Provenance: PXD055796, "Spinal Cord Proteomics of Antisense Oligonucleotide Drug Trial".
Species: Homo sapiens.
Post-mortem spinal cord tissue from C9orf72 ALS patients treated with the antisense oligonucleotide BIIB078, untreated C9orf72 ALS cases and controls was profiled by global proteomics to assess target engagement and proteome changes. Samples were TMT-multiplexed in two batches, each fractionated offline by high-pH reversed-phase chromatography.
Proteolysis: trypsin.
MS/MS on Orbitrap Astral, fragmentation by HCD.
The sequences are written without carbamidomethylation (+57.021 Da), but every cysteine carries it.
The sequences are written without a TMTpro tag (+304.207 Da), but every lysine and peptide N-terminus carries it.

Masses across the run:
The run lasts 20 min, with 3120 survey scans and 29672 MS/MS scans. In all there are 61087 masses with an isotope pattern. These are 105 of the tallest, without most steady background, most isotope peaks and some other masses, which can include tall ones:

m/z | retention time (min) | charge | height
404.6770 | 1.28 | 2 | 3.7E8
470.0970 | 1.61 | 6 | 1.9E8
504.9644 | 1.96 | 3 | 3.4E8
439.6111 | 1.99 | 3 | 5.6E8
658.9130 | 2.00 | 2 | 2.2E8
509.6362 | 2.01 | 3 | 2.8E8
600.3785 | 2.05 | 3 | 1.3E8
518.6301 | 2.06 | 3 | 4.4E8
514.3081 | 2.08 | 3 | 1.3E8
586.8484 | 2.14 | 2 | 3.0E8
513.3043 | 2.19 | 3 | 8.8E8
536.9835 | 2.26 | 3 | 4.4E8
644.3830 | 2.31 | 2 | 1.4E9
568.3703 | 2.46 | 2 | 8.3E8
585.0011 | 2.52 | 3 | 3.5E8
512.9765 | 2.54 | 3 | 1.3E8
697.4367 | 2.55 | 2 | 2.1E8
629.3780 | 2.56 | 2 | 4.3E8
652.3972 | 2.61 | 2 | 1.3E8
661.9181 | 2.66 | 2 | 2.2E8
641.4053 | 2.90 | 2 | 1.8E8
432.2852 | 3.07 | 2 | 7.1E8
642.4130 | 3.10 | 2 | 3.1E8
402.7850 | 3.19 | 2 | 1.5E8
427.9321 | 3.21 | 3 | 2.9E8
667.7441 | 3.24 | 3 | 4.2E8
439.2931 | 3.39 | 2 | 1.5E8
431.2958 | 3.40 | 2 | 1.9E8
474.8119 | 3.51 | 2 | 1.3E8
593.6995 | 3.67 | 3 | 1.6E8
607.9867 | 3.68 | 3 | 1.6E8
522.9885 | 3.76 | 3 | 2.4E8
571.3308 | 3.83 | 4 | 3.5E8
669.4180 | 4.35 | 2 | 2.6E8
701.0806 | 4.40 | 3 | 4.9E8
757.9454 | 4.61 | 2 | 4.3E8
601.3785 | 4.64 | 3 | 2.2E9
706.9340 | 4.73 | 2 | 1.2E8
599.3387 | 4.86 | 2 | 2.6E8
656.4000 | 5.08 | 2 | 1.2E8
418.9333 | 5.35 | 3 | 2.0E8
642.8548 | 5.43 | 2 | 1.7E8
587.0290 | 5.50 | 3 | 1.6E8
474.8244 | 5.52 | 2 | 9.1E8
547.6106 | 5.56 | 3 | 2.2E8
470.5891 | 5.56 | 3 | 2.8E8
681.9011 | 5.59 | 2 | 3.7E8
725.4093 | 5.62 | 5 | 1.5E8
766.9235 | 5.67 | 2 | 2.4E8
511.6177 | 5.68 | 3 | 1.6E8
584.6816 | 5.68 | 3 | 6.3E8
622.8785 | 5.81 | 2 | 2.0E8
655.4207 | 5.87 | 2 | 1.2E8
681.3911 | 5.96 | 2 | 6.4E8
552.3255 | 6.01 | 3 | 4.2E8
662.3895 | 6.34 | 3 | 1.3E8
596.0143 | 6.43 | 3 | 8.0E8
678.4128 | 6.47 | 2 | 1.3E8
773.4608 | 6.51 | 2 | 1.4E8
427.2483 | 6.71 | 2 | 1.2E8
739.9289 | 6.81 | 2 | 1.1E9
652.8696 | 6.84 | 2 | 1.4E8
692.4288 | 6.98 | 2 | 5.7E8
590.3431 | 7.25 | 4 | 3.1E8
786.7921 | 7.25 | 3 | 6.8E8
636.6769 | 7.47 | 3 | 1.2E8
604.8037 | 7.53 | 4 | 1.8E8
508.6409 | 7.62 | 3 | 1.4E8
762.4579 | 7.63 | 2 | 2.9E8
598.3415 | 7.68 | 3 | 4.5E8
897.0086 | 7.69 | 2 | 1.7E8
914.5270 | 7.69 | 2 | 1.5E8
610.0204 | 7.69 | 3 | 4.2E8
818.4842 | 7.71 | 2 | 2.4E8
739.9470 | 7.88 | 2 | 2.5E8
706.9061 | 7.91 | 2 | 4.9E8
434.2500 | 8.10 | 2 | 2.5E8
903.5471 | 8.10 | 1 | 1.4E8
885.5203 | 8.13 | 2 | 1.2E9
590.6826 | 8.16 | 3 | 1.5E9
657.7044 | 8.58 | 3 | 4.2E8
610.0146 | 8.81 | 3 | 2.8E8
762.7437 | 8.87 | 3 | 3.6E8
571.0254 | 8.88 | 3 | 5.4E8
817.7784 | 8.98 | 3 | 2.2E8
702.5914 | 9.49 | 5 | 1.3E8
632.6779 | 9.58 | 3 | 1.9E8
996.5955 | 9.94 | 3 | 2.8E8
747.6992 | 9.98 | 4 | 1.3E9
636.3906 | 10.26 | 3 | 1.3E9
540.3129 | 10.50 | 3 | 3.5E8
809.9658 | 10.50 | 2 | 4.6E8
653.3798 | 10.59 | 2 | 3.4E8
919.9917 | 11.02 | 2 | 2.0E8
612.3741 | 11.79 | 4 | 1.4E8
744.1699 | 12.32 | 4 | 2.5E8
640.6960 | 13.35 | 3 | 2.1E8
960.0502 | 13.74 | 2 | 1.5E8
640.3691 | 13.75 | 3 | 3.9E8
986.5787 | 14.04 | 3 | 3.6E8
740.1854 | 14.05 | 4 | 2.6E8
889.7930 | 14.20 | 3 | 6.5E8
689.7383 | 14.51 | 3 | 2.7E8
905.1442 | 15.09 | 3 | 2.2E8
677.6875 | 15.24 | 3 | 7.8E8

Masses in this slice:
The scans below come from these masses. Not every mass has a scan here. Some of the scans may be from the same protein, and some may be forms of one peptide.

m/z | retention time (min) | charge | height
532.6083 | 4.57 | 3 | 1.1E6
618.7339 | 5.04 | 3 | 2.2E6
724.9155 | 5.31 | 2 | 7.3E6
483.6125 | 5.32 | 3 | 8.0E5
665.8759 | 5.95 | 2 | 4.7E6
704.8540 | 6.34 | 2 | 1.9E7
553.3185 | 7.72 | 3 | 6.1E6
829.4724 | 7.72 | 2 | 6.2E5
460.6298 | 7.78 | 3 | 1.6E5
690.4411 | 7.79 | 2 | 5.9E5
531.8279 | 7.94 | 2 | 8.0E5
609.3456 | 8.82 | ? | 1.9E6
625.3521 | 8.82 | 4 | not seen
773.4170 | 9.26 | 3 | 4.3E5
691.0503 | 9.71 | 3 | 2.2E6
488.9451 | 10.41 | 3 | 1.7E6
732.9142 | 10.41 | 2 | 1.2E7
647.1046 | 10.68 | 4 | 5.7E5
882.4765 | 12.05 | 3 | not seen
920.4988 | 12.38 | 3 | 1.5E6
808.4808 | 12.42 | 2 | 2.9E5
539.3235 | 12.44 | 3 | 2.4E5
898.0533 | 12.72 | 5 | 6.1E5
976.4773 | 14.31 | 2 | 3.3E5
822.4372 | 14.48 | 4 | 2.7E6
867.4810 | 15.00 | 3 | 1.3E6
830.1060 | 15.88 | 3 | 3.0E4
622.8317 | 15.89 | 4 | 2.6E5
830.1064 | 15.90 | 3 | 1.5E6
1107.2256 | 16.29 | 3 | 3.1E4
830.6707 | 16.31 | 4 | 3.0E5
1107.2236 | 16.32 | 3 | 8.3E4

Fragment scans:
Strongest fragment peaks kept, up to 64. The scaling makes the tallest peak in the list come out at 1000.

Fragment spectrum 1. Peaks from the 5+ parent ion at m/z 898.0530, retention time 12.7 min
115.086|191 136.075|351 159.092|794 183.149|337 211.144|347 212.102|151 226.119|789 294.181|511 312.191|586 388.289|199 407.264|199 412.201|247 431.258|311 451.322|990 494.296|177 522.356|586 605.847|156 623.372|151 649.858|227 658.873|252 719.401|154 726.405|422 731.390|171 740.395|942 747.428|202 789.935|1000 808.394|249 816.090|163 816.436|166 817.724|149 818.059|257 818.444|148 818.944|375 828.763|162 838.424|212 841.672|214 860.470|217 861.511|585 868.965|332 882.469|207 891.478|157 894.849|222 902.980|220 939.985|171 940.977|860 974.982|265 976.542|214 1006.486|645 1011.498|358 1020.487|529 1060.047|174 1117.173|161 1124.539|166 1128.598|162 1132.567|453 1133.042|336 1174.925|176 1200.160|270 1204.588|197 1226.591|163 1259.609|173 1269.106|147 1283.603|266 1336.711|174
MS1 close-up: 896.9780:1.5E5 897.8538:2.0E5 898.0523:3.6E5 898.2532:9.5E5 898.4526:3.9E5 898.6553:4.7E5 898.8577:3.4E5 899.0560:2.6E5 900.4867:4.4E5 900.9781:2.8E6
Call: KFCAGGSYVGEDCPQWMVPITISTSEDPNQAK with an M+1 precursor
Confidence: very likely, 90%
Fragment annotation:
115.086|191(none) 136.075|351(imm(Y)) 159.092|794(imm(W)) 183.149|337(internal PI-CO) 211.144|347(internal PI) 212.102|151(internal PN) 226.119|789(internal PQ) 294.181|511(internal PIT-H2O) 312.191|586(internal PIT) 388.289|199(none) 407.264|199(none) 412.201|247(internal PQW) 431.258|311(y5++) 451.322|990(y1) 494.296|177(none) 522.356|586(y2) 605.847|156(none) 623.372|151(none) 649.858|227(b7-H2O++) 658.873|252(b7++) 719.401|154(none) 726.405|422(none) 731.390|171(b8-H2O++) 740.395|942(b8++) 747.428|202(y4-NH3) 789.935|1000(b9++) 808.394|249(none) 816.090|163(none) 816.436|166(none) 817.724|149(none) 818.059|257(none) 818.444|148(b10++) 818.944|375(b10++ isotope) 828.763|162(none) 838.424|212(none) 841.672|214(none) 860.470|217(none) 861.511|585(y5) 868.965|332(none) 882.469|207(none) 891.478|157(none) 894.849|222(none) 902.980|220(y14++) 939.985|171(none) 940.977|860(none) 974.982|265(none) 976.542|214(y6) 1006.486|645(none) 1011.498|358(b13-H2O++) 1020.487|529(b13++) 1060.047|174(none) 1117.173|161(none) 1124.539|166(b15-NH3++) 1128.598|162(none) 1132.567|453(none) 1133.042|336(b15++) 1174.925|176(none) 1200.160|270(none) 1204.588|197(none) 1226.591|163(none) 1259.609|173(none) 1269.106|147(none) 1283.603|266(none) 1336.711|174(none)

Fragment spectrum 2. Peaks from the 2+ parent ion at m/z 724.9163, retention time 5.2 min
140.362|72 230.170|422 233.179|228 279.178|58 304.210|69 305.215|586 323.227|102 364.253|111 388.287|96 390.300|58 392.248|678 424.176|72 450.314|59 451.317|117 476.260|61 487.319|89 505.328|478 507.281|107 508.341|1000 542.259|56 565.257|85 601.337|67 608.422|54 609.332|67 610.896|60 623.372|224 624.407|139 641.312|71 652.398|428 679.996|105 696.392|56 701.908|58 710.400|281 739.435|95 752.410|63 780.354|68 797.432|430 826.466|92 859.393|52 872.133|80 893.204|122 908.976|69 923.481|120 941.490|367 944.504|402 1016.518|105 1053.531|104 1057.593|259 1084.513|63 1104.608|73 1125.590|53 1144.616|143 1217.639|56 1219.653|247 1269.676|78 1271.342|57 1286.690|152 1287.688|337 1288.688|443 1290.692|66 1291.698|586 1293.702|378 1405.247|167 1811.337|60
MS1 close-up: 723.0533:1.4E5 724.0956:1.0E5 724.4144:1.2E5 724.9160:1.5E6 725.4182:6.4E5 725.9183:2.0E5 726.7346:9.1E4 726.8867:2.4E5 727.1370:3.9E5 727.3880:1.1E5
Call: SIFSSDGK
Confidence: near certain, 99%
Fragment annotation:
140.362|72(none) 230.170|422(none) 233.179|228(none) 279.178|58(none) 304.210|69(none) 305.215|586(tag ion) 323.227|102(none) 364.253|111(a1) 388.287|96(none) 390.300|58(none) 392.248|678(b1) 424.176|72(none) 450.314|59(none) 451.317|117(y1) 476.260|61(none) 487.319|89(b2-H2O) 505.328|478(b2) 507.281|107(none) 508.341|1000(y2) 542.259|56(none) 565.257|85(none) 601.337|67(none) 608.422|54(none) 609.332|67(none) 610.896|60(none) 623.372|224(y3) 624.407|139(a3) 641.312|71(none) 652.398|428(b3) 679.996|105(none) 696.392|56(none) 701.908|58(none) 710.400|281(y4) 739.435|95(b4) 752.410|63(none) 780.354|68(none) 797.432|430(y5) 826.466|92(b5) 859.393|52(none) 872.133|80(none) 893.204|122(none) 908.976|69(none) 923.481|120(b6-H2O) 941.490|367(b6) 944.504|402(y6) 1016.518|105(none) 1053.531|104(none) 1057.593|259(y7) 1084.513|63(none) 1104.608|73(none) 1125.590|53(none) 1144.616|143(none) 1217.639|56(none) 1219.653|247(none) 1269.676|78(none) 1271.342|57(none) 1286.690|152(none) 1287.688|337(none) 1288.688|443(none) 1290.692|66(none) 1291.698|586(none) 1293.702|378(none) 1405.247|167(none) 1811.337|60(none)

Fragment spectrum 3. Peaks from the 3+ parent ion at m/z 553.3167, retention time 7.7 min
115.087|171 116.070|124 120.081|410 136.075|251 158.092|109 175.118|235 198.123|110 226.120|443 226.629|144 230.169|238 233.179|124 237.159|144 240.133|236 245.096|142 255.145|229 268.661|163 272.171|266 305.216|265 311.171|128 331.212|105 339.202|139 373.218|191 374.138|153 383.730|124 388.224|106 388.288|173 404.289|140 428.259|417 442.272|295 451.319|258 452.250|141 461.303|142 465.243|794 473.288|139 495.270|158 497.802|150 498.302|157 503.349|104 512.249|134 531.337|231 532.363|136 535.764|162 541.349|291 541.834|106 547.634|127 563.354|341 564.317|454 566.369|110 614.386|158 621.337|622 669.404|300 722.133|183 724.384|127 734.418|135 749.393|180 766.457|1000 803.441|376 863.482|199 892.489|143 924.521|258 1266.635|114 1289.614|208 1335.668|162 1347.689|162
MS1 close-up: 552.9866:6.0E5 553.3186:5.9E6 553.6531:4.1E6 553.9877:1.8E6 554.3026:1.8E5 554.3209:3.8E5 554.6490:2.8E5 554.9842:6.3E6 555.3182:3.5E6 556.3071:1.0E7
Call: CVGLSAPQLGVPR
Confidence: near certain, 99%
Fragment annotation:
115.087|171(none) 116.070|124(none) 120.081|410(none) 136.075|251(none) 158.092|109(y1-NH3) 175.118|235(y1) 198.123|110(internal PQ-CO) 226.120|443(internal PQ) 226.629|144(none) 230.169|238(none) 233.179|124(none) 237.159|144(none) 240.133|236(none) 245.096|142(none) 255.145|229(y2-NH3) 268.661|163(none) 272.171|266(y2) 305.216|265(tag ion) 311.171|128(none) 331.212|105(none) 339.202|139(internal PQL) 373.218|191(none) 374.138|153(none) 383.730|124(y7++) 388.224|106(none) 388.288|173(none) 404.289|140(none) 428.259|417(y4) 442.272|295(none) 451.319|258(none) 452.250|141(none) 461.303|142(none) 465.243|794(b1) 473.288|139(none) 495.270|158(none) 497.802|150(none) 498.302|157(none) 503.349|104(none) 512.249|134(none) 531.337|231(none) 532.363|136(none) 535.764|162(none) 541.349|291(y5) 541.834|106(none) 547.634|127(parent-NH3+++) 563.354|341(none) 564.317|454(b2) 566.369|110(none) 614.386|158(none) 621.337|622(b3) 669.404|300(y6) 722.133|183(none) 724.384|127(none) 734.418|135(b4) 749.393|180(none) 766.457|1000(y7) 803.441|376(b5-H2O) 863.482|199(none) 892.489|143(b6) 924.521|258(y9) 1266.635|114(none) 1289.614|208(none) 1335.668|162(none) 1347.689|162(none)

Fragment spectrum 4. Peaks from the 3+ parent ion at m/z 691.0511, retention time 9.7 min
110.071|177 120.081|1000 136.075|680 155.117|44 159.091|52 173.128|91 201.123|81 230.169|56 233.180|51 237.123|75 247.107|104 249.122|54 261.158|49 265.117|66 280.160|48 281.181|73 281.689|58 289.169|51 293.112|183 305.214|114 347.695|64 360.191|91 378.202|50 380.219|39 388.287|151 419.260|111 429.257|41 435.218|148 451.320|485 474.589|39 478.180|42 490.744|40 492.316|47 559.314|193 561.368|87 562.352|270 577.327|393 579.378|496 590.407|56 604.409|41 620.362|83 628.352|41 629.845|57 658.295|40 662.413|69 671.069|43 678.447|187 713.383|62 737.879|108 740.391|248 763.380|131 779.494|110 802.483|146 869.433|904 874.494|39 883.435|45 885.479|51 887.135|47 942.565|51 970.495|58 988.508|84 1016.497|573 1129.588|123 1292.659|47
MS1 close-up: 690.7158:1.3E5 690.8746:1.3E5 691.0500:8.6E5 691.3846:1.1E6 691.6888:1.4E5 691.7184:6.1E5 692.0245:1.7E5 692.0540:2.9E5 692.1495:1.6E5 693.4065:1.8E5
Call: NGTYEFLYTVQK
Confidence: near certain, 99%
Fragment annotation:
110.071|177(none) 120.081|1000(imm(F)) 136.075|680(imm(Y)) 155.117|44(none) 159.091|52(none) 173.128|91(internal TV-CO) 201.123|81(internal TV) 230.169|56(none) 233.180|51(none) 237.123|75(internal TY-CO) 247.107|104(internal TY-H2O) 249.122|54(none) 261.158|49(internal FL) 265.117|66(internal TY) 280.160|48(none) 281.181|73(none) 281.689|58(none) 289.169|51(none) 293.112|183(internal YE) 305.214|114(tag ion) 347.695|64(none) 360.191|91(internal LYT-H2O) 378.202|50(internal LYT) 380.219|39(none) 388.287|151(none) 419.260|111(b1) 429.257|41(none) 435.218|148(none) 451.320|485(y1) 474.589|39(none) 478.180|42(none) 490.744|40(none) 492.316|47(none) 559.314|193(b3-H2O) 561.368|87(y2-H2O) 562.352|270(y2-NH3) 577.327|393(b3) 579.378|496(y2) 590.407|56(none) 604.409|41(none) 620.362|83(none) 628.352|41(none) 629.845|57(none) 658.295|40(none) 662.413|69(none) 671.069|43(none) 678.447|187(y3) 713.383|62(none) 737.879|108(none) 740.391|248(b4) 763.380|131(none) 779.494|110(y4) 802.483|146(none) 869.433|904(b5) 874.494|39(none) 883.435|45(none) 885.479|51(none) 887.135|47(none) 942.565|51(y5) 970.495|58(none) 988.508|84(a6) 1016.497|573(b6) 1129.588|123(b7) 1292.659|47(b8)

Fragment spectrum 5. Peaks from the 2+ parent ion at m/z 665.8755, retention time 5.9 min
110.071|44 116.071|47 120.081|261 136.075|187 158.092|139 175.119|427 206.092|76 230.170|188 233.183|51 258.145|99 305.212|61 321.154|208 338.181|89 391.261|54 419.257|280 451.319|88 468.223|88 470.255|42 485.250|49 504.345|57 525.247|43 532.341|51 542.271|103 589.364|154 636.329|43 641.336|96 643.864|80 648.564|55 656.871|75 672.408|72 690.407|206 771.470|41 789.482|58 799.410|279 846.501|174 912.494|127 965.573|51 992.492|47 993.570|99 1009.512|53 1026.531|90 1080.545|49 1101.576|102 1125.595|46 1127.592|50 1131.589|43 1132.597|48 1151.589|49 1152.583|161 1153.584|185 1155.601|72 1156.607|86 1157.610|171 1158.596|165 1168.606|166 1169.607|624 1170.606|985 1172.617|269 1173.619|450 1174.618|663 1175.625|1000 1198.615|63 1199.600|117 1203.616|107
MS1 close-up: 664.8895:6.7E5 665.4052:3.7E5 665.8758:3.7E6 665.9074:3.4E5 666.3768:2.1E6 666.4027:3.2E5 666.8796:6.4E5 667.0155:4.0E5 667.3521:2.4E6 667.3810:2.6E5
Call: NLGTVGFYR
Confidence: near certain, 99%
Fragment annotation:
110.071|44(none) 116.071|47(none) 120.081|261(imm(F)) 136.075|187(imm(Y)) 158.092|139(y1-NH3) 175.119|427(y1) 206.092|76(none) 230.170|188(none) 233.183|51(none) 258.145|99(internal GTV) 305.212|61(tag ion) 321.154|208(y2-NH3) 338.181|89(y2) 391.261|54(a1) 419.257|280(b1) 451.319|88(none) 468.223|88(y3-NH3) 470.255|42(none) 485.250|49(y3) 504.345|57(a2) 525.247|43(y4-NH3) 532.341|51(b2) 542.271|103(y4) 589.364|154(b3) 636.329|43(none) 641.336|96(y5) 643.864|80(none) 648.564|55(none) 656.871|75(parent-H2O++) 672.408|72(none) 690.407|206(b4) 771.470|41(b5-H2O) 789.482|58(b5) 799.410|279(y7) 846.501|174(b6) 912.494|127(y8) 965.573|51(a7) 992.492|47(none) 993.570|99(b7) 1009.512|53(none) 1026.531|90(none) 1080.545|49(none) 1101.576|102(none) 1125.595|46(none) 1127.592|50(none) 1131.589|43(none) 1132.597|48(none) 1151.589|49(none) 1152.583|161(none) 1153.584|185(none) 1155.601|72(none) 1156.607|86(none) 1157.610|171(none) 1158.596|165(none) 1168.606|166(none) 1169.607|624(none) 1170.606|985(none) 1172.617|269(none) 1173.619|450(none) 1174.618|663(none) 1175.625|1000(none) 1198.615|63(none) 1199.600|117(none) 1203.616|107(none)

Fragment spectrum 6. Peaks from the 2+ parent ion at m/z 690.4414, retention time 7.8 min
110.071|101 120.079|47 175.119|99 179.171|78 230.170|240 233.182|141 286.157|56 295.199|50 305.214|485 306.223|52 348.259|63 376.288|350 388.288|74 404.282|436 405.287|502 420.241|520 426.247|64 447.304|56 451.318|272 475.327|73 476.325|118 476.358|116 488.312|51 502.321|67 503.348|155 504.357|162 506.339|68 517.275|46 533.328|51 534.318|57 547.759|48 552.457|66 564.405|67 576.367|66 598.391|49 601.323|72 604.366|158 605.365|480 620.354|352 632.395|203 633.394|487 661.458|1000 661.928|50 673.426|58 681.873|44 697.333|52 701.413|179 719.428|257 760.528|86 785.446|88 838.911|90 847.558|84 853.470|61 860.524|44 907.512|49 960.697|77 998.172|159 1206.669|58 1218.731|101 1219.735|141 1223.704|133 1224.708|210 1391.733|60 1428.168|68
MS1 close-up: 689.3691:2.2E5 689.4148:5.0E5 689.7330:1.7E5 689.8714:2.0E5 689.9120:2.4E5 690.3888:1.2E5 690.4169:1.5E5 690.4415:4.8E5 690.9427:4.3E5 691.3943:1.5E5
Call: DLSVPLK
Confidence: near certain, 98%
Fragment annotation:
110.071|101(none) 120.079|47(none) 175.119|99(none) 179.171|78(none) 230.170|240(none) 233.182|141(none) 286.157|56(none) 295.199|50(none) 305.214|485(tag ion) 306.223|52(none) 348.259|63(none) 376.288|350(none) 388.288|74(none) 404.282|436(none) 405.287|502(none) 420.241|520(b1) 426.247|64(none) 447.304|56(none) 451.318|272(y1) 475.327|73(none) 476.325|118(none) 476.358|116(none) 488.312|51(none) 502.321|67(none) 503.348|155(none) 504.357|162(none) 506.339|68(none) 517.275|46(none) 533.328|51(b2) 534.318|57(none) 547.759|48(none) 552.457|66(none) 564.405|67(y2) 576.367|66(none) 598.391|49(none) 601.323|72(none) 604.366|158(none) 605.365|480(none) 620.354|352(b3) 632.395|203(none) 633.394|487(none) 661.458|1000(y3) 661.928|50(none) 673.426|58(none) 681.873|44(none) 697.333|52(none) 701.413|179(b4-H2O) 719.428|257(b4) 760.528|86(y4) 785.446|88(none) 838.911|90(none) 847.558|84(y5) 853.470|61(none) 860.524|44(none) 907.512|49(none) 960.697|77(none) 998.172|159(none) 1206.669|58(none) 1218.731|101(none) 1219.735|141(none) 1223.704|133(none) 1224.708|210(none) 1391.733|60(none) 1428.168|68(none)

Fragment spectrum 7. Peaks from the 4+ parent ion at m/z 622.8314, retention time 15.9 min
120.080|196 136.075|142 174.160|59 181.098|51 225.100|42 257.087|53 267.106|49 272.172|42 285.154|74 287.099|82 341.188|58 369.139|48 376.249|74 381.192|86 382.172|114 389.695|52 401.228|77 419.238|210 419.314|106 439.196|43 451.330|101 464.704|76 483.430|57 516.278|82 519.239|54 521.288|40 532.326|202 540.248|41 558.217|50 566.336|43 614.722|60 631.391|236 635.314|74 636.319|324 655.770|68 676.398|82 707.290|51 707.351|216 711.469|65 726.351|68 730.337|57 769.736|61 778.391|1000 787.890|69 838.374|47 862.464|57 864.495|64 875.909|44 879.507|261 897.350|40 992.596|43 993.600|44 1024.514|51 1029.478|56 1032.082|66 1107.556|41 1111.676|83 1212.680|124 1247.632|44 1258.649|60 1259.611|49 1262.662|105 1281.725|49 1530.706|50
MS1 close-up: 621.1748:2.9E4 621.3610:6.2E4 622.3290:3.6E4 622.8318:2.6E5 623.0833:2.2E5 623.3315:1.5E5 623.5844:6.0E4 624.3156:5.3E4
Call: DTDAAVGDNIGYITFVLFPR
Confidence: near certain, 99%
Fragment annotation:
120.080|196(imm(F)) 136.075|142(imm(Y)) 174.160|59(none) 181.098|51(none) 225.100|42(none) 257.087|53(none) 267.106|49(none) 272.172|42(y2) 285.154|74(internal NIG) 287.099|82(internal GDN) 341.188|58(none) 369.139|48(none) 376.249|74(none) 381.192|86(none) 382.172|114(none) 389.695|52(none) 401.228|77(y3-H2O) 419.238|210(y3) 419.314|106(none) 439.196|43(none) 451.330|101(none) 464.704|76(none) 483.430|57(none) 516.278|82(none) 519.239|54(none) 521.288|40(b2) 532.326|202(y4) 540.248|41(none) 558.217|50(none) 566.336|43(none) 614.722|60(none) 631.391|236(y5) 635.314|74(none) 636.319|324(b3) 655.770|68(none) 676.398|82(none) 707.290|51(none) 707.351|216(b4) 711.469|65(none) 726.351|68(none) 730.337|57(none) 769.736|61(none) 778.391|1000(b5) 787.890|69(none) 838.374|47(none) 862.464|57(none) 864.495|64(none) 875.909|44(none) 879.507|261(y7) 897.350|40(none) 992.596|43(y8) 993.600|44(y8 isotope) 1024.514|51(none) 1029.478|56(none) 1032.082|66(none) 1107.556|41(none) 1111.676|83(none) 1212.680|124(y10) 1247.632|44(none) 1258.649|60(none) 1259.611|49(b10-NH3) 1262.662|105(none) 1281.725|49(none) 1530.706|50(none)

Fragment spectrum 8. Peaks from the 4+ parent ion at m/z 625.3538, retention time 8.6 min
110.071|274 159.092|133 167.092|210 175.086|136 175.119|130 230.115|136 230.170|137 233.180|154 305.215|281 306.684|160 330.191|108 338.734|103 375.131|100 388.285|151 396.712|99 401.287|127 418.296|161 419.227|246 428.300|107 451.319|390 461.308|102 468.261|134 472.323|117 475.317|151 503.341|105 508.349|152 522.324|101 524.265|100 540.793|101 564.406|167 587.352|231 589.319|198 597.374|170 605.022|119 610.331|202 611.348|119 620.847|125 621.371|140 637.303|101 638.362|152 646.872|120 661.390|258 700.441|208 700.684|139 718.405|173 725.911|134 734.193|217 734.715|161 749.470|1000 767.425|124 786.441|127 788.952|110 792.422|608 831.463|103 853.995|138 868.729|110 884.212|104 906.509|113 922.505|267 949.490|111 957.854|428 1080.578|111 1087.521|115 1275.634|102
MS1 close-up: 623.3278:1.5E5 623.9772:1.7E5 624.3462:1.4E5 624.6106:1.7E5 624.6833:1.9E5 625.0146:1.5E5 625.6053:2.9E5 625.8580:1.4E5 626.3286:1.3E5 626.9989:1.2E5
Call: LGW(+15.99)DPKPGEGHLDALLR
Confidence: likely, 75%
Fragment annotation:
110.071|274(imm(H)) 159.092|133(imm(W)) 167.092|210(none) 175.086|136(none) 175.119|130(y1) 230.115|136(none) 230.170|137(none) 233.180|154(none) 305.215|281(tag ion) 306.684|160(none) 330.191|108(none) 338.734|103(none) 375.131|100(internal GW(+15.99)D) 388.285|151(none) 396.712|99(none) 401.287|127(y3) 418.296|161(b1) 419.227|246(none) 428.300|107(none) 451.319|390(none) 461.308|102(none) 468.261|134(none) 472.323|117(y4) 475.317|151(b2) 503.341|105(none) 508.349|152(none) 522.324|101(none) 524.265|100(none) 540.793|101(y10++) 564.406|167(none) 587.352|231(y5) 589.319|198(y11++) 597.374|170(none) 605.022|119(none) 610.331|202(none) 611.348|119(none) 620.847|125(parent-H2O++++) 621.371|140(none) 637.303|101(none) 638.362|152(none) 646.872|120(none) 661.390|258(b6++) 700.441|208(y6) 700.684|139(none) 718.405|173(none) 725.911|134(none) 734.193|217(none) 734.715|161(none) 749.470|1000(none) 767.425|124(none) 786.441|127(none) 788.952|110(none) 792.422|608(b4) 831.463|103(b10++) 853.995|138(y13++) 868.729|110(none) 884.212|104(none) 906.509|113(none) 922.505|267(none) 949.490|111(none) 957.854|428(none) 1080.578|111(y10) 1087.521|115(none) 1275.634|102(none)

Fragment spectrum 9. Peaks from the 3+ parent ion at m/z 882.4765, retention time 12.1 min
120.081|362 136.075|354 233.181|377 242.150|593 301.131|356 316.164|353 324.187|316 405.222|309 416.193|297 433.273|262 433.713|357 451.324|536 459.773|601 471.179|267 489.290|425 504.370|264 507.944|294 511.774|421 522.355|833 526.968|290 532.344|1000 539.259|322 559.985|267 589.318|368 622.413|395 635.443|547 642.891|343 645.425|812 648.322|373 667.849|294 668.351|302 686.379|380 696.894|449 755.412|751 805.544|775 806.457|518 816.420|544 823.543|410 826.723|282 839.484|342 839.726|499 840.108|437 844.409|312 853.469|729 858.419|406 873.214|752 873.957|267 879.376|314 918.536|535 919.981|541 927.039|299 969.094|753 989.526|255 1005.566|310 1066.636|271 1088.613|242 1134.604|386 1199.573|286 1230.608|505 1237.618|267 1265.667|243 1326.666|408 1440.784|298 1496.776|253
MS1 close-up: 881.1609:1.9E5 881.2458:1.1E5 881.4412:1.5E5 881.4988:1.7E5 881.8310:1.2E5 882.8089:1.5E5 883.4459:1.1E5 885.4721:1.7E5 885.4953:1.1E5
Call: QVICLSGDDSSTCIGILAK
Confidence: near certain, 99%
Fragment annotation:
120.081|362(none) 136.075|354(none) 233.181|377(none) 242.150|593(none) 301.131|356(none) 316.164|353(none) 324.187|316(none) 405.222|309(none) 416.193|297(none) 433.273|262(b1) 433.713|357(none) 451.324|536(y1) 459.773|601(none) 471.179|267(none) 489.290|425(none) 504.370|264(none) 507.944|294(none) 511.774|421(none) 522.355|833(y2) 526.968|290(none) 532.344|1000(b2) 539.259|322(none) 559.985|267(none) 589.318|368(none) 622.413|395(none) 635.443|547(y3) 642.891|343(none) 645.425|812(b3) 648.322|373(none) 667.849|294(none) 668.351|302(none) 686.379|380(none) 696.894|449(none) 755.412|751(none) 805.544|775(y5) 806.457|518(none) 816.420|544(none) 823.543|410(none) 826.723|282(none) 839.484|342(none) 839.726|499(none) 840.108|437(none) 844.409|312(none) 853.469|729(none) 858.419|406(none) 873.214|752(none) 873.957|267(none) 879.376|314(none) 918.536|535(b5) 919.981|541(none) 927.039|299(none) 969.094|753(none) 989.526|255(none) 1005.566|310(b6) 1066.636|271(none) 1088.613|242(none) 1134.604|386(none) 1199.573|286(none) 1230.608|505(none) 1237.618|267(none) 1265.667|243(none) 1326.666|408(none) 1440.784|298(none) 1496.776|253(none)

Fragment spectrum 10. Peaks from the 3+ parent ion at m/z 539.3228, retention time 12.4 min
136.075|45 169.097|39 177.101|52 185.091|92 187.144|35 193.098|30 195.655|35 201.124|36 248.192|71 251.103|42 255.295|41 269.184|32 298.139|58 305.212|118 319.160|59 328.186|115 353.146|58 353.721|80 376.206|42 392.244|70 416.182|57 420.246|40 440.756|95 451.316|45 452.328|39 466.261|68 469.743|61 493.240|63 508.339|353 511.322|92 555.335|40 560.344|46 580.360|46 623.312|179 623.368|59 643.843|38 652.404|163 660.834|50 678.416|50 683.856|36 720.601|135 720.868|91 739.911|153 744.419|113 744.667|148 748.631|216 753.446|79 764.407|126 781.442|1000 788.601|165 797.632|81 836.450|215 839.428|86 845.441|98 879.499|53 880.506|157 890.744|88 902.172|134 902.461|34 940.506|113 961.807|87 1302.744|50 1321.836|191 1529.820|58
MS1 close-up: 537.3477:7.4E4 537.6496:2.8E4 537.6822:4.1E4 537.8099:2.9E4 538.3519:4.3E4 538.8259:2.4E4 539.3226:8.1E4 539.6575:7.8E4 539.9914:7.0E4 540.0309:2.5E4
Call: SFLEVLDGK
Confidence: near certain, 99%
Fragment annotation:
136.075|45(none) 169.097|39(none) 177.101|52(none) 185.091|92(none) 187.144|35(none) 193.098|30(none) 195.655|35(none) 201.124|36(none) 248.192|71(none) 251.103|42(none) 255.295|41(none) 269.184|32(none) 298.139|58(none) 305.212|118(tag ion) 319.160|59(none) 328.186|115(internal VLD) 353.146|58(none) 353.721|80(none) 376.206|42(none) 392.244|70(b1) 416.182|57(none) 420.246|40(none) 440.756|95(none) 451.316|45(y1) 452.328|39(none) 466.261|68(none) 469.743|61(none) 493.240|63(none) 508.339|353(y2) 511.322|92(a2) 555.335|40(none) 560.344|46(none) 580.360|46(none) 623.312|179(none) 623.368|59(y3) 643.843|38(none) 652.404|163(b3) 660.834|50(none) 678.416|50(none) 683.856|36(none) 720.601|135(none) 720.868|91(none) 739.911|153(none) 744.419|113(none) 744.667|148(none) 748.631|216(none) 753.446|79(a4) 764.407|126(none) 781.442|1000(b4) 788.601|165(none) 797.632|81(none) 836.450|215(none) 839.428|86(none) 845.441|98(none) 879.499|53(none) 880.506|157(b5) 890.744|88(none) 902.172|134(none) 902.461|34(none) 940.506|113(none) 961.807|87(none) 1302.744|50(none) 1321.836|191(none) 1529.820|58(none)

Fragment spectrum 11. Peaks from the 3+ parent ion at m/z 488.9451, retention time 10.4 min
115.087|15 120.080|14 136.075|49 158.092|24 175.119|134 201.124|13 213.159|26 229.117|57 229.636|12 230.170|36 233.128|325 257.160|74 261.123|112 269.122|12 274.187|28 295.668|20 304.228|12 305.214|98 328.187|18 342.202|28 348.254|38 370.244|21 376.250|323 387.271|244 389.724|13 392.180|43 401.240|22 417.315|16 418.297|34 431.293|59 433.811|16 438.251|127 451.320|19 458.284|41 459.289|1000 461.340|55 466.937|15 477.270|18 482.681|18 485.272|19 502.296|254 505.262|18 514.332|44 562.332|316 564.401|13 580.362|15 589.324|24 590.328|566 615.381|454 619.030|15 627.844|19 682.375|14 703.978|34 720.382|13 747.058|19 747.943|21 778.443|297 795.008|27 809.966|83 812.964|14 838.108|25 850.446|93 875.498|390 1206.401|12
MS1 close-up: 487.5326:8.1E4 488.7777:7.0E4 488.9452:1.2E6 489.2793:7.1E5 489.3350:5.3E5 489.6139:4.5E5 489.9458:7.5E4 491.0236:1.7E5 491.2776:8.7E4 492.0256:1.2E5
Call: PGMPYLDIVR
Confidence: near certain, 99%
Fragment annotation:
115.087|15(none) 120.080|14(none) 136.075|49(imm(Y)) 158.092|24(y1-NH3) 175.119|134(y1) 201.124|13(internal LD-CO) 213.159|26(internal IV) 229.117|57(internal LD) 229.636|12(none) 230.170|36(none) 233.128|325(internal PY-CO) 257.160|74(y2-NH3) 261.123|112(internal PY) 269.122|12(none) 274.187|28(y2) 295.668|20(none) 304.228|12(none) 305.214|98(tag ion) 328.187|18(internal DIV) 342.202|28(internal LDI) 348.254|38(none) 370.244|21(y3-NH3) 376.250|323(none) 387.271|244(y3) 389.724|13(y6++) 392.180|43(internal YLD) 401.240|22(none) 417.315|16(none) 418.297|34(none) 431.293|59(a2) 433.811|16(none) 438.251|127(y7++) 451.320|19(none) 458.284|41(none) 459.289|1000(b2) 461.340|55(none) 466.937|15(none) 477.270|18(none) 482.681|18(none) 485.272|19(y4-NH3) 502.296|254(y4) 505.262|18(internal YLDI) 514.332|44(none) 562.332|316(a3) 564.401|13(none) 580.362|15(none) 589.324|24(none) 590.328|566(b3) 615.381|454(y5) 619.030|15(none) 627.844|19(none) 682.375|14(none) 703.978|34(none) 720.382|13(none) 747.058|19(none) 747.943|21(none) 778.443|297(y6) 795.008|27(none) 809.966|83(none) 812.964|14(none) 838.108|25(none) 850.446|93(b5) 875.498|390(y7) 1206.401|12(none)

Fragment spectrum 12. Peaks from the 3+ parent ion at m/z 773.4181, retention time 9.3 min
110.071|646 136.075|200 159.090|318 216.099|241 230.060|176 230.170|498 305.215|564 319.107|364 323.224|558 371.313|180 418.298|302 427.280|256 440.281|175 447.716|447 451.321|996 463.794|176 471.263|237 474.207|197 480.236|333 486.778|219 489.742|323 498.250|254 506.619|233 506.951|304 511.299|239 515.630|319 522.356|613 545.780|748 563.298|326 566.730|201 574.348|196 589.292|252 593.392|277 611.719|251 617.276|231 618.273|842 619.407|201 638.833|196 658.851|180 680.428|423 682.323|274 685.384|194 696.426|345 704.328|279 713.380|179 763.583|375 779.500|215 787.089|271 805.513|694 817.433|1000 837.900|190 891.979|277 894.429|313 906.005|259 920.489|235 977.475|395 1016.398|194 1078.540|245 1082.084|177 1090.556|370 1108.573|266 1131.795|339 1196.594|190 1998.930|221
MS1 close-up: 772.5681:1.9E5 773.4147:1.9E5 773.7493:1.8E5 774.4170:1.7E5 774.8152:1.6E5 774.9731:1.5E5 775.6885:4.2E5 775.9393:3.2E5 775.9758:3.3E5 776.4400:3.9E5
Call: ADM(+15.99)GGAATICSAIVSAAK
Confidence: very likely, 90%
Fragment annotation:
110.071|646(none) 136.075|200(none) 159.090|318(none) 216.099|241(none) 230.060|176(none) 230.170|498(none) 305.215|564(tag ion) 319.107|364(none) 323.224|558(none) 371.313|180(none) 418.298|302(none) 427.280|256(none) 440.281|175(none) 447.716|447(none) 451.321|996(y1) 463.794|176(none) 471.263|237(none) 474.207|197(none) 480.236|333(none) 486.778|219(none) 489.742|323(none) 498.250|254(none) 506.619|233(none) 506.951|304(none) 511.299|239(none) 515.630|319(none) 522.356|613(y2) 545.780|748(none) 563.298|326(none) 566.730|201(none) 574.348|196(none) 589.292|252(none) 593.392|277(y3) 611.719|251(none) 617.276|231(none) 618.273|842(none) 619.407|201(none) 638.833|196(none) 658.851|180(none) 680.428|423(y4) 682.323|274(none) 685.384|194(none) 696.426|345(none) 704.328|279(none) 713.380|179(none) 763.583|375(none) 779.500|215(y5) 787.089|271(none) 805.513|694(none) 817.433|1000(none) 837.900|190(none) 891.979|277(none) 894.429|313(b7) 906.005|259(none) 920.489|235(none) 977.475|395(b8-H2O) 1016.398|194(none) 1078.540|245(none) 1082.084|177(none) 1090.556|370(b9-H2O) 1108.573|266(b9) 1131.795|339(none) 1196.594|190(none) 1998.930|221(none)

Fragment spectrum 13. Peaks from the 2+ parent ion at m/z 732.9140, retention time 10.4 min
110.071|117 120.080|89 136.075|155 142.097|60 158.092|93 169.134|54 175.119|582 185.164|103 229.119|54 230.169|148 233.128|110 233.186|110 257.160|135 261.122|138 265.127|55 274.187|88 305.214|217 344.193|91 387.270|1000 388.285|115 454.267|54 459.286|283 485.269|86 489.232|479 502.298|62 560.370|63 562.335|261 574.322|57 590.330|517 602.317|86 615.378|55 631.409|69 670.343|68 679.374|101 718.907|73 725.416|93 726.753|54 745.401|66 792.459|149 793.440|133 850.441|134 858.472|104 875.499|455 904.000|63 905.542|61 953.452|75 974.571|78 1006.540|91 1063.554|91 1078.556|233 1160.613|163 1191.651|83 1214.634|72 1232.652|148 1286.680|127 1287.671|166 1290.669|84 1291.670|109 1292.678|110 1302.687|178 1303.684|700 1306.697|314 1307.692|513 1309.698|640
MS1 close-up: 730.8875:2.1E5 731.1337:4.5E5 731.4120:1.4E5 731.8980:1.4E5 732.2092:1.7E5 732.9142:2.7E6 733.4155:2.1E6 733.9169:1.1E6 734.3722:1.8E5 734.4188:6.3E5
Same neutral mass as scan 11, at another charge and at about the same time. Recurring here: scan 11's b3, b5, y1, y2, y3, y4, y5 and y7.
Call: PGMPYLDIVR
Confidence: near certain, 99%
Fragment annotation:
110.071|117(none) 120.080|89(none) 136.075|155(imm(Y)) 142.097|60(none) 158.092|93(y1-NH3) 169.134|54(none) 175.119|582(y1) 185.164|103(none) 229.119|54(internal LD) 230.169|148(none) 233.128|110(internal PY-CO) 233.186|110(none) 257.160|135(y2-NH3) 261.122|138(internal PY) 265.127|55(none) 274.187|88(y2) 305.214|217(tag ion) 344.193|91(none) 387.270|1000(y3) 388.285|115(none) 454.267|54(none) 459.286|283(b2) 485.269|86(y4-NH3) 489.232|479(internal PYLD) 502.298|62(y4) 560.370|63(none) 562.335|261(a3) 574.322|57(none) 590.330|517(b3) 602.317|86(internal PYLDI) 615.378|55(y5) 631.409|69(none) 670.343|68(none) 679.374|101(none) 718.907|73(none) 725.416|93(none) 726.753|54(none) 745.401|66(none) 792.459|149(none) 793.440|133(none) 850.441|134(b5) 858.472|104(y7-NH3) 875.499|455(y7) 904.000|63(none) 905.542|61(none) 953.452|75(none) 974.571|78(none) 1006.540|91(y8) 1063.554|91(y9) 1078.556|233(b7) 1160.613|163(none) 1191.651|83(b8) 1214.634|72(none) 1232.652|148(none) 1286.680|127(none) 1287.671|166(none) 1290.669|84(none) 1291.670|109(none) 1292.678|110(none) 1302.687|178(none) 1303.684|700(none) 1306.697|314(none) 1307.692|513(none) 1309.698|640(none)

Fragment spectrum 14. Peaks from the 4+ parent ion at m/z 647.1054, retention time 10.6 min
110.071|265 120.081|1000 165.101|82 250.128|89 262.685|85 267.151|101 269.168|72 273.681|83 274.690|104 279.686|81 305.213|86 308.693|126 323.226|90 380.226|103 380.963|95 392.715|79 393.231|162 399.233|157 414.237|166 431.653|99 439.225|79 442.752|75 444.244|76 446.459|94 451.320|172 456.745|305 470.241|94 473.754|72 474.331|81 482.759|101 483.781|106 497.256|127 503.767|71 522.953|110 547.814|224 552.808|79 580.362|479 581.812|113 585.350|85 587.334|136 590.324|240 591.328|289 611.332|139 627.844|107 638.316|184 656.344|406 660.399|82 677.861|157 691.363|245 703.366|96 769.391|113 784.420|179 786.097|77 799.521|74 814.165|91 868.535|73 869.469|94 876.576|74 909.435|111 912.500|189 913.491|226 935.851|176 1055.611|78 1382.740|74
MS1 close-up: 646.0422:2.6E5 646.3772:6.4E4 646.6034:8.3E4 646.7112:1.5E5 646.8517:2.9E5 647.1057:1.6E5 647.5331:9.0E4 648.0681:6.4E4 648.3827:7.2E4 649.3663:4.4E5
Call: HVQDQPLGMAFVTFQEK with an M+2 precursor
Confidence: very likely, 85%
Fragment annotation:
110.071|265(imm(H)) 120.081|1000(imm(F)) 165.101|82(none) 250.128|89(none) 262.685|85(none) 267.151|101(none) 269.168|72(none) 273.681|83(none) 274.690|104(none) 279.686|81(none) 305.213|86(tag ion) 308.693|126(none) 323.226|90(none) 380.226|103(none) 380.963|95(none) 392.715|79(b4++) 393.231|162(none) 399.233|157(none) 414.237|166(none) 431.653|99(none) 439.225|79(none) 442.752|75(none) 444.244|76(none) 446.459|94(none) 451.320|172(y1) 456.745|305(b5++) 470.241|94(internal PLGMA) 473.754|72(none) 474.331|81(none) 482.759|101(none) 483.781|106(none) 497.256|127(none) 503.767|71(none) 522.953|110(none) 547.814|224(none) 552.808|79(b7-H2O++) 580.362|479(y2) 581.812|113(b8-NH3++) 585.350|85(none) 587.334|136(none) 590.324|240(b8++) 591.328|289(none) 611.332|139(none) 627.844|107(none) 638.316|184(none) 656.344|406(none) 660.399|82(none) 677.861|157(none) 691.363|245(b10++) 703.366|96(none) 769.391|113(none) 784.420|179(b4) 786.097|77(none) 799.521|74(none) 814.165|91(none) 868.535|73(none) 869.469|94(none) 876.576|74(none) 909.435|111(none) 912.500|189(none) 913.491|226(none) 935.851|176(none) 1055.611|78(y6) 1382.740|74(none)

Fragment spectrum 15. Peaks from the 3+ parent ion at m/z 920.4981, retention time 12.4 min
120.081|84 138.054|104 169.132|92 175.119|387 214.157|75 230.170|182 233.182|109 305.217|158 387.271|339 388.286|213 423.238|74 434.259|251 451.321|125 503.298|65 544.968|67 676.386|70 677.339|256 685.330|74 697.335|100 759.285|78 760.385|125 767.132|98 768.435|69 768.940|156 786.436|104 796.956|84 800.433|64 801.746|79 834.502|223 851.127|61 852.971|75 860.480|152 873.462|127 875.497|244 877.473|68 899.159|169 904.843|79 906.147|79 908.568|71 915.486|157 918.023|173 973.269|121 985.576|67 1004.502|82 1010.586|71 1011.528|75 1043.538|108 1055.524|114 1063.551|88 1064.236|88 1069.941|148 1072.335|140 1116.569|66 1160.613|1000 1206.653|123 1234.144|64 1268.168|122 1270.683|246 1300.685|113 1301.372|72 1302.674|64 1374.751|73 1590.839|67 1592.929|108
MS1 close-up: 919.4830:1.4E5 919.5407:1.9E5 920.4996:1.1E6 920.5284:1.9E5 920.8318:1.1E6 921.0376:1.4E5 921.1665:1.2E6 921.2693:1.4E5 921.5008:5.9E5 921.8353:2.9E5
Against scan 11, this peptide measures about 1294.66 Da heavier. Recurring here: scan 11's y1, y3 and y7.
Call: EGADM(+15.99)LMVKPGMPYLDIVR
Confidence: toss-up, 55%
Competing matches: EGADMLM(+15.99)VKPGMPYLDIVR (toss-up, 45%)
Fragment annotation, assuming the first:
120.081|84(none) 138.054|104(none) 169.132|92(none) 175.119|387(y1) 214.157|75(none) 230.170|182(none) 233.182|109(none) 305.217|158(none) 387.271|339(y3) 388.286|213(none) 423.238|74(none) 434.259|251(b1) 451.321|125(none) 503.298|65(none) 544.968|67(none) 676.386|70(none) 677.339|256(b4) 685.330|74(none) 697.335|100(none) 759.285|78(none) 760.385|125(none) 767.132|98(none) 768.435|69(none) 768.940|156(none) 786.436|104(none) 796.956|84(y11++) 800.433|64(b9++) 801.746|79(none) 834.502|223(none) 851.127|61(none) 852.971|75(none) 860.480|152(none) 873.462|127(b6-CH4SO) 875.497|244(y7) 877.473|68(b11++) 899.159|169(parent-CH4SO+++) 904.843|79(none) 906.147|79(none) 908.568|71(none) 915.486|157(none) 918.023|173(none) 973.269|121(none) 985.576|67(none) 1004.502|82(b7-CH4SO) 1010.586|71(none) 1011.528|75(none) 1043.538|108(none) 1055.524|114(none) 1063.551|88(y9) 1064.236|88(none) 1069.941|148(none) 1072.335|140(none) 1116.569|66(none) 1160.613|1000(y10) 1206.653|123(none) 1234.144|64(none) 1268.168|122(none) 1270.683|246(none) 1300.685|113(none) 1301.372|72(none) 1302.674|64(none) 1374.751|73(none) 1590.839|67(none) 1592.929|108(y11)

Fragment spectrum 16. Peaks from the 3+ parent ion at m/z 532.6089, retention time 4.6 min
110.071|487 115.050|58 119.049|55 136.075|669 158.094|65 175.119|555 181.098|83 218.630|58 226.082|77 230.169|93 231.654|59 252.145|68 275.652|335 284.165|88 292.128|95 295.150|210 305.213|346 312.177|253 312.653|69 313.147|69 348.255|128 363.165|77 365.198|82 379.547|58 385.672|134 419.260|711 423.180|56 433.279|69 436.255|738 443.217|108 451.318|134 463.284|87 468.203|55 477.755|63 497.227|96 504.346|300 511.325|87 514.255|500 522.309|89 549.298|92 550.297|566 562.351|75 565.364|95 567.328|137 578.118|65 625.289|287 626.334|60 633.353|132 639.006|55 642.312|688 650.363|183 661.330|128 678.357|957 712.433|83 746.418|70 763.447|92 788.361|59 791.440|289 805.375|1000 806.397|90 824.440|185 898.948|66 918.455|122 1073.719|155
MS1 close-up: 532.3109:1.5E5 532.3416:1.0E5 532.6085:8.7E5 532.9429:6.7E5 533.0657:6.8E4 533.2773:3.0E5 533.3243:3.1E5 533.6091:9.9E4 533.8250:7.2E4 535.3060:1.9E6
Call: MNQLYQAMHR
Confidence: near certain, 99%
Fragment annotation:
110.071|487(imm(H)) 115.050|58(none) 119.049|55(none) 136.075|669(imm(Y)) 158.094|65(y1-NH3) 175.119|555(y1) 181.098|83(none) 218.630|58(none) 226.082|77(none) 230.169|93(none) 231.654|59(none) 252.145|68(none) 275.652|335(none) 284.165|88(none) 292.128|95(internal YQ) 295.150|210(y2-NH3) 305.213|346(tag ion) 312.177|253(y2) 312.653|69(none) 313.147|69(y5-NH3++) 348.255|128(none) 363.165|77(internal YQA) 365.198|82(none) 379.547|58(none) 385.672|134(none) 419.260|711(none) 423.180|56(none) 433.279|69(none) 436.255|738(b1) 443.217|108(y3) 451.318|134(none) 463.284|87(none) 468.203|55(internal QAMH) 477.755|63(none) 497.227|96(y4-NH3) 504.346|300(none) 511.325|87(none) 514.255|500(y4) 522.309|89(none) 549.298|92(none) 550.297|566(b2) 562.351|75(none) 565.364|95(none) 567.328|137(none) 578.118|65(none) 625.289|287(y5-NH3) 626.334|60(none) 633.353|132(none) 639.006|55(none) 642.312|688(y5) 650.363|183(a3) 661.330|128(b3-NH3) 678.357|957(b3) 712.433|83(none) 746.418|70(none) 763.447|92(a4) 788.361|59(none) 791.440|289(b4) 805.375|1000(y6) 806.397|90(none) 824.440|185(none) 898.948|66(none) 918.455|122(y7) 1073.719|155(none)

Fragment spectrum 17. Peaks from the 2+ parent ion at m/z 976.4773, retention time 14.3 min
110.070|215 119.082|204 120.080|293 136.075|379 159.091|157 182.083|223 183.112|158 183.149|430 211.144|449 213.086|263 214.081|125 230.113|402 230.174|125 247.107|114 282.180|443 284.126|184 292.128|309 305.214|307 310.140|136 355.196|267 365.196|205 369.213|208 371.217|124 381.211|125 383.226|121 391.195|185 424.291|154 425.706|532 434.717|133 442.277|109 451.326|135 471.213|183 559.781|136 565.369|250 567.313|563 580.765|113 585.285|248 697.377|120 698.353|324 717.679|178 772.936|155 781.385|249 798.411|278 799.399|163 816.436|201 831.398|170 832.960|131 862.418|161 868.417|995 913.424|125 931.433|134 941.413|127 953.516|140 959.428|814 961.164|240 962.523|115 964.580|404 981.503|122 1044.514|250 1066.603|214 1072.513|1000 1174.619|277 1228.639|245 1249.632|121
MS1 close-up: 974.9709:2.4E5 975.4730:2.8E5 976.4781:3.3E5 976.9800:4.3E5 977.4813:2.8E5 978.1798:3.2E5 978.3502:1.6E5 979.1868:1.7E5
Call: FDMTCLPLASTTQY
Confidence: near certain, 99%
Fragment annotation:
110.070|215(none) 119.082|204(none) 120.080|293(imm(F)) 136.075|379(imm(Y)) 159.091|157(none) 182.083|223(y1) 183.112|158(none) 183.149|430(none) 211.144|449(none) 213.086|263(none) 214.081|125(none) 230.113|402(none) 230.174|125(none) 247.107|114(none) 282.180|443(internal PLA) 284.126|184(none) 292.128|309(y2-H2O) 305.214|307(tag ion) 310.140|136(y2) 355.196|267(none) 365.196|205(none) 369.213|208(internal PLAS) 371.217|124(none) 381.211|125(none) 383.226|121(none) 391.195|185(none) 424.291|154(a1) 425.706|532(none) 434.717|133(none) 442.277|109(none) 451.326|135(none) 471.213|183(none) 559.781|136(none) 565.369|250(none) 567.313|563(b2) 580.765|113(none) 585.285|248(none) 697.377|120(none) 698.353|324(b3) 717.679|178(none) 772.936|155(none) 781.385|249(b4-H2O) 798.411|278(none) 799.399|163(b4) 816.436|201(none) 831.398|170(none) 832.960|131(none) 862.418|161(none) 868.417|995(none) 913.424|125(none) 931.433|134(a5) 941.413|127(b5-H2O) 953.516|140(none) 959.428|814(b5) 961.164|240(none) 962.523|115(none) 964.580|404(none) 981.503|122(none) 1044.514|250(a6) 1066.603|214(none) 1072.513|1000(b6) 1174.619|277(none) 1228.639|245(none) 1249.632|121(none)

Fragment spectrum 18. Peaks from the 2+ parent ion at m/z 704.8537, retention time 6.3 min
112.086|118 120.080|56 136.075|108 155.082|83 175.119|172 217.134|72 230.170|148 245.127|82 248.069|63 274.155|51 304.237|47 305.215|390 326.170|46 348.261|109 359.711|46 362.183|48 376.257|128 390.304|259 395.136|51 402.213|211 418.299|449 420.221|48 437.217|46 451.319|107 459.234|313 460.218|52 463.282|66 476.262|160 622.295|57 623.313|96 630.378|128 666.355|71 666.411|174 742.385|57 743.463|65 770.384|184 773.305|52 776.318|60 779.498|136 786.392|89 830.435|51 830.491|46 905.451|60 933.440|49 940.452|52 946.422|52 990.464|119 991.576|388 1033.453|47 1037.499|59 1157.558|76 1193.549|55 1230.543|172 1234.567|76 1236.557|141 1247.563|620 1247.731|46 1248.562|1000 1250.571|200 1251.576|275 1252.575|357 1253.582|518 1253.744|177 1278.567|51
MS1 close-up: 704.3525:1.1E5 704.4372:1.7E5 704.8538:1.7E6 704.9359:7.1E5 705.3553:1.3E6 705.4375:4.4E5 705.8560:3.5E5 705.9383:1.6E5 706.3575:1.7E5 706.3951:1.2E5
Call: ASCFYGPFR
Confidence: near certain, 99%
Fragment annotation:
112.086|118(imm(R-NH3)) 120.080|56(imm(F)) 136.075|108(imm(Y)) 155.082|83(none) 175.119|172(y1) 217.134|72(none) 230.170|148(none) 245.127|82(none) 248.069|63(none) 274.155|51(none) 304.237|47(none) 305.215|390(tag ion) 326.170|46(none) 348.261|109(a1) 359.711|46(none) 362.183|48(none) 376.257|128(none) 390.304|259(none) 395.136|51(internal SCF) 402.213|211(y3-NH3) 418.299|449(none) 420.221|48(none) 437.217|46(none) 451.319|107(none) 459.234|313(y4-NH3) 460.218|52(none) 463.282|66(b2) 476.262|160(y4) 622.295|57(y5-NH3) 623.313|96(b3) 630.378|128(none) 666.355|71(none) 666.411|174(none) 742.385|57(a4) 743.463|65(none) 770.384|184(b4) 773.305|52(none) 776.318|60(none) 779.498|136(none) 786.392|89(y6) 830.435|51(none) 830.491|46(none) 905.451|60(a5) 933.440|49(b5) 940.452|52(none) 946.422|52(y7) 990.464|119(b6) 991.576|388(none) 1033.453|47(y8) 1037.499|59(none) 1157.558|76(none) 1193.549|55(none) 1230.543|172(none) 1234.567|76(none) 1236.557|141(none) 1247.563|620(none) 1247.731|46(none) 1248.562|1000(none) 1250.571|200(none) 1251.576|275(none) 1252.575|357(none) 1253.582|518(none) 1253.744|177(none) 1278.567|51(none)

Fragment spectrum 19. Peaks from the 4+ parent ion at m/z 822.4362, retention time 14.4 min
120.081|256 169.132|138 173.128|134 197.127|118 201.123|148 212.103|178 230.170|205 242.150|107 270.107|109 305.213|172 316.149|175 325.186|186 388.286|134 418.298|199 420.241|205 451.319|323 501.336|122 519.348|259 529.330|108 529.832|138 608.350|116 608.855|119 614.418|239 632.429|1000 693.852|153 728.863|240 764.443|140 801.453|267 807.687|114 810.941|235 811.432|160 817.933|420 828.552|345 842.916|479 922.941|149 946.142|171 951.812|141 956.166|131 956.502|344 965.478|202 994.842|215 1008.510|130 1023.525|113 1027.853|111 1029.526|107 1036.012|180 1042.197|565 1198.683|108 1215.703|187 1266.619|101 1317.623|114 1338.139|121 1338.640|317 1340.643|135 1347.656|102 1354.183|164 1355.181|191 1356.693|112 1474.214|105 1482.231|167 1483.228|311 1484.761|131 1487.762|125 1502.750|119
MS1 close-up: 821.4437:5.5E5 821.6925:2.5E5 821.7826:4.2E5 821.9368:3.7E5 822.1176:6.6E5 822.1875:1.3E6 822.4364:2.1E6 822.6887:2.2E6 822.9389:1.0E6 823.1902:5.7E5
Call: unknown

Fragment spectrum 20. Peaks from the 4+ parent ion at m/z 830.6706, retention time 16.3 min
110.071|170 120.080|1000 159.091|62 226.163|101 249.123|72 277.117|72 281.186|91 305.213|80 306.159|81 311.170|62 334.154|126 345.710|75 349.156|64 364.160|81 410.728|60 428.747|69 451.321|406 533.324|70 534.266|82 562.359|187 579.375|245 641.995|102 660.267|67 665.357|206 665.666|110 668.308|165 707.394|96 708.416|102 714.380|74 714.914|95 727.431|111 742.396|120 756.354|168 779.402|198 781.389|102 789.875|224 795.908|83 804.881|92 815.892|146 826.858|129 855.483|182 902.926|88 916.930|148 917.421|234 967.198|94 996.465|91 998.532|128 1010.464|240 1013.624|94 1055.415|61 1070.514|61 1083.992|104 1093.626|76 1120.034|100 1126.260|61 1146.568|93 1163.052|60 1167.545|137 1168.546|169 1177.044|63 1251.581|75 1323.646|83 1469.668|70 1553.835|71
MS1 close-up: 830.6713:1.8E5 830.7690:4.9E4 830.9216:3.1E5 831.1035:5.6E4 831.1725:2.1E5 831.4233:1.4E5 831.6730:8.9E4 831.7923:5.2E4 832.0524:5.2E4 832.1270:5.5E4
Call: CSLDQLDDAFHPEWFVSLFEQK
Confidence: very likely, 90%
Fragment annotation:
110.071|170(imm(H)) 120.080|1000(imm(F)) 159.091|62(imm(W)) 226.163|101(y1++) 249.123|72(none) 277.117|72(none) 281.186|91(none) 305.213|80(tag ion) 306.159|81(none) 311.170|62(none) 334.154|126(none) 345.710|75(y3-H2O++) 349.156|64(none) 364.160|81(internal HPE) 410.728|60(none) 428.747|69(none) 451.321|406(y1) 533.324|70(none) 534.266|82(b2-H2O) 562.359|187(y2-NH3) 579.375|245(y2) 641.995|102(none) 660.267|67(none) 665.357|206(b3) 665.666|110(none) 668.308|165(none) 707.394|96(none) 708.416|102(y3) 714.380|74(none) 714.914|95(none) 727.431|111(none) 742.396|120(none) 756.354|168(none) 779.402|198(none) 781.389|102(none) 789.875|224(none) 795.908|83(none) 804.881|92(none) 815.892|146(none) 826.858|129(none) 855.483|182(y4) 902.926|88(none) 916.930|148(b13++) 917.421|234(none) 967.198|94(none) 996.465|91(none) 998.532|128(none) 1010.464|240(none) 1013.624|94(none) 1055.415|61(none) 1070.514|61(none) 1083.992|104(none) 1093.626|76(none) 1120.034|100(none) 1126.260|61(none) 1146.568|93(none) 1163.052|60(none) 1167.545|137(b17-H2O++) 1168.546|169(none) 1177.044|63(none) 1251.581|75(b8) 1323.646|83(none) 1469.668|70(b10) 1553.835|71(none)

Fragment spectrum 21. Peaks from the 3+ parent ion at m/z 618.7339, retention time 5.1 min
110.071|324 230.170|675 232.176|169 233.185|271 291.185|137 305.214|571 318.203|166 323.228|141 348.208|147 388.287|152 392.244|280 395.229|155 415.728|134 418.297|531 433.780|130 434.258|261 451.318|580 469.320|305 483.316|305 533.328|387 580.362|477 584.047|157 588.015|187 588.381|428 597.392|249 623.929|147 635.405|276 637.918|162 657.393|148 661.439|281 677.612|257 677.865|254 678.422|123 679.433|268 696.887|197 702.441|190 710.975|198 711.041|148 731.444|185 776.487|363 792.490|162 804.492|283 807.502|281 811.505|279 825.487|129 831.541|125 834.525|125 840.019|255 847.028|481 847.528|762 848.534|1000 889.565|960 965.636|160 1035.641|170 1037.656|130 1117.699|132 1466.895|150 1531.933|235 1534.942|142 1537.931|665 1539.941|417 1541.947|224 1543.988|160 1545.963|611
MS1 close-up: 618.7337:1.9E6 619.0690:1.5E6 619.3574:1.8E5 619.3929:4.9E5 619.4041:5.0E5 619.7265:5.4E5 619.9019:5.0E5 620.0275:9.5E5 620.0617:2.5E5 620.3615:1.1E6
Call: DKIIPVEK
Confidence: very likely, 95%
Fragment annotation:
110.071|324(none) 230.170|675(none) 232.176|169(none) 233.185|271(none) 291.185|137(none) 305.214|571(tag ion) 318.203|166(none) 323.228|141(none) 348.208|147(none) 388.287|152(none) 392.244|280(a1) 395.229|155(none) 415.728|134(none) 418.297|531(none) 433.780|130(none) 434.258|261(none) 451.318|580(y1) 469.320|305(none) 483.316|305(b3++) 533.328|387(none) 580.362|477(y2) 584.047|157(none) 588.015|187(none) 588.381|428(b5++) 597.392|249(none) 623.929|147(none) 635.405|276(none) 637.918|162(b6++) 657.393|148(none) 661.439|281(none) 677.612|257(none) 677.865|254(none) 678.422|123(none) 679.433|268(y3) 696.887|197(none) 702.441|190(b7++) 710.975|198(none) 711.041|148(none) 731.444|185(none) 776.487|363(y4) 792.490|162(none) 804.492|283(none) 807.502|281(none) 811.505|279(none) 825.487|129(none) 831.541|125(none) 834.525|125(b2-H2O) 840.019|255(none) 847.028|481(none) 847.528|762(none) 848.534|1000(none) 889.565|960(y5) 965.636|160(b3) 1035.641|170(none) 1037.656|130(none) 1117.699|132(none) 1466.895|150(none) 1531.933|235(none) 1534.942|142(none) 1537.931|665(none) 1539.941|417(none) 1541.947|224(none) 1543.988|160(none) 1545.963|611(none)

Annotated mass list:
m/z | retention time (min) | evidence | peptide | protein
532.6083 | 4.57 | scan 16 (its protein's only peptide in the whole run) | MNQLYQAMHR | APPL1 (rests on one peptide)
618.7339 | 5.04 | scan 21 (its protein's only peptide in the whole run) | DKIIPVEK | MAPRE3 (rests on one peptide)
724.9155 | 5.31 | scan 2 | SIFSSDGK | TRIM2
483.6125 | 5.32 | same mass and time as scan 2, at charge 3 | SIFSSDGK | TRIM2
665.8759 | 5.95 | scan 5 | NLGTVGFYR | NPEPPS
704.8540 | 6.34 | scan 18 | ASCFYGPFR | ALAD
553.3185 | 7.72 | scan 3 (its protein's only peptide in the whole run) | CVGLSAPQLGVPR | PDF (rests on one peptide)
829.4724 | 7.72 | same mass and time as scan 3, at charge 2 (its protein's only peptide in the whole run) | CVGLSAPQLGVPR | PDF (rests on one peptide)
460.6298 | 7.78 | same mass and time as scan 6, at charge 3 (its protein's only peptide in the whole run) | DLSVPLK | AP3D1 (rests on one peptide)
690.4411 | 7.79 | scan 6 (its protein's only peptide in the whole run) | DLSVPLK | AP3D1 (rests on one peptide)
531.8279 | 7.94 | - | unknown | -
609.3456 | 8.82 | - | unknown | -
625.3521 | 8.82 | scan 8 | LGW(+15.99)DPKPGEGHLDALLR (uncertain) | NPEPPS, if the peptide is right
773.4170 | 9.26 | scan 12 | ADM(+15.99)GGAATICSAIVSAAK | LAP3
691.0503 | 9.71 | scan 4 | NGTYEFLYTVQK | TRIM2
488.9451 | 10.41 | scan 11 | PGMPYLDIVR | ALAD
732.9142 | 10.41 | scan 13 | PGMPYLDIVR | ALAD
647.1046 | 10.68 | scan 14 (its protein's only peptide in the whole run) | HVQDQPLGMAFVTFQEK with an M+2 precursor | TMEM63A (rests on one peptide)
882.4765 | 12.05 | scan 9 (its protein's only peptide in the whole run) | QVICLSGDDSSTCIGILAK | EDC4 (rests on one peptide)
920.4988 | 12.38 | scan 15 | EGADM(+15.99)LMVKPGMPYLDIVR (site uncertain) | ALAD
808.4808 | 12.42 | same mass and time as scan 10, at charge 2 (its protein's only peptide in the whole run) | SFLEVLDGK | HOMER2 (rests on one peptide)
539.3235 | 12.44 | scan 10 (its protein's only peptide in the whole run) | SFLEVLDGK | HOMER2 (rests on one peptide)
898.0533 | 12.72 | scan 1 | KFCAGGSYVGEDCPQWMVPITISTSEDPNQAK with an M+1 precursor | NPEPPS
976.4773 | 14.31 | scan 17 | FDMTCLPLASTTQY | DYSF
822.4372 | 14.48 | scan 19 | unknown | -
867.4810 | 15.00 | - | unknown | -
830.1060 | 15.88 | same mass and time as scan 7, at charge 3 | DTDAAVGDNIGYITFVLFPR | ARPC2
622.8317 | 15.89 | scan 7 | DTDAAVGDNIGYITFVLFPR | ARPC2
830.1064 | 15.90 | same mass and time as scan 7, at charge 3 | DTDAAVGDNIGYITFVLFPR | ARPC2
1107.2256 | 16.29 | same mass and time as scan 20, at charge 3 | CSLDQLDDAFHPEWFVSLFEQK | DYSF
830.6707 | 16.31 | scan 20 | CSLDQLDDAFHPEWFVSLFEQK | DYSF
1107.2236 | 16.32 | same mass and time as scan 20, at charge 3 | CSLDQLDDAFHPEWFVSLFEQK | DYSF

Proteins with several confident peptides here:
- Scans 1 and 5: 2 peptides of Puromycin-sensitive aminopeptidase (NPEPPS, P55786). These scans cover residues 525-556 and 582-590 of its 919 residues. Scan 8 may belong here too.
- Scans 2 and 4: 2 peptides of Tripartite motif-containing protein 2 (TRIM2, Q9C040). These scans cover residues 386-397 and 558-565 of its 744 residues.
- Scans 11, 13, 15 and 18: 3 peptides of Delta-aminolevulinic acid dehydratase (ALAD, P13716). These scans cover residues 201-209 and 244-262 of its 330 residues.
- Scans 17 and 20: 2 peptides of Dysferlin (DYSF, O75923). These scans cover residues 624-637 and 1942-1963 of its 2080 residues.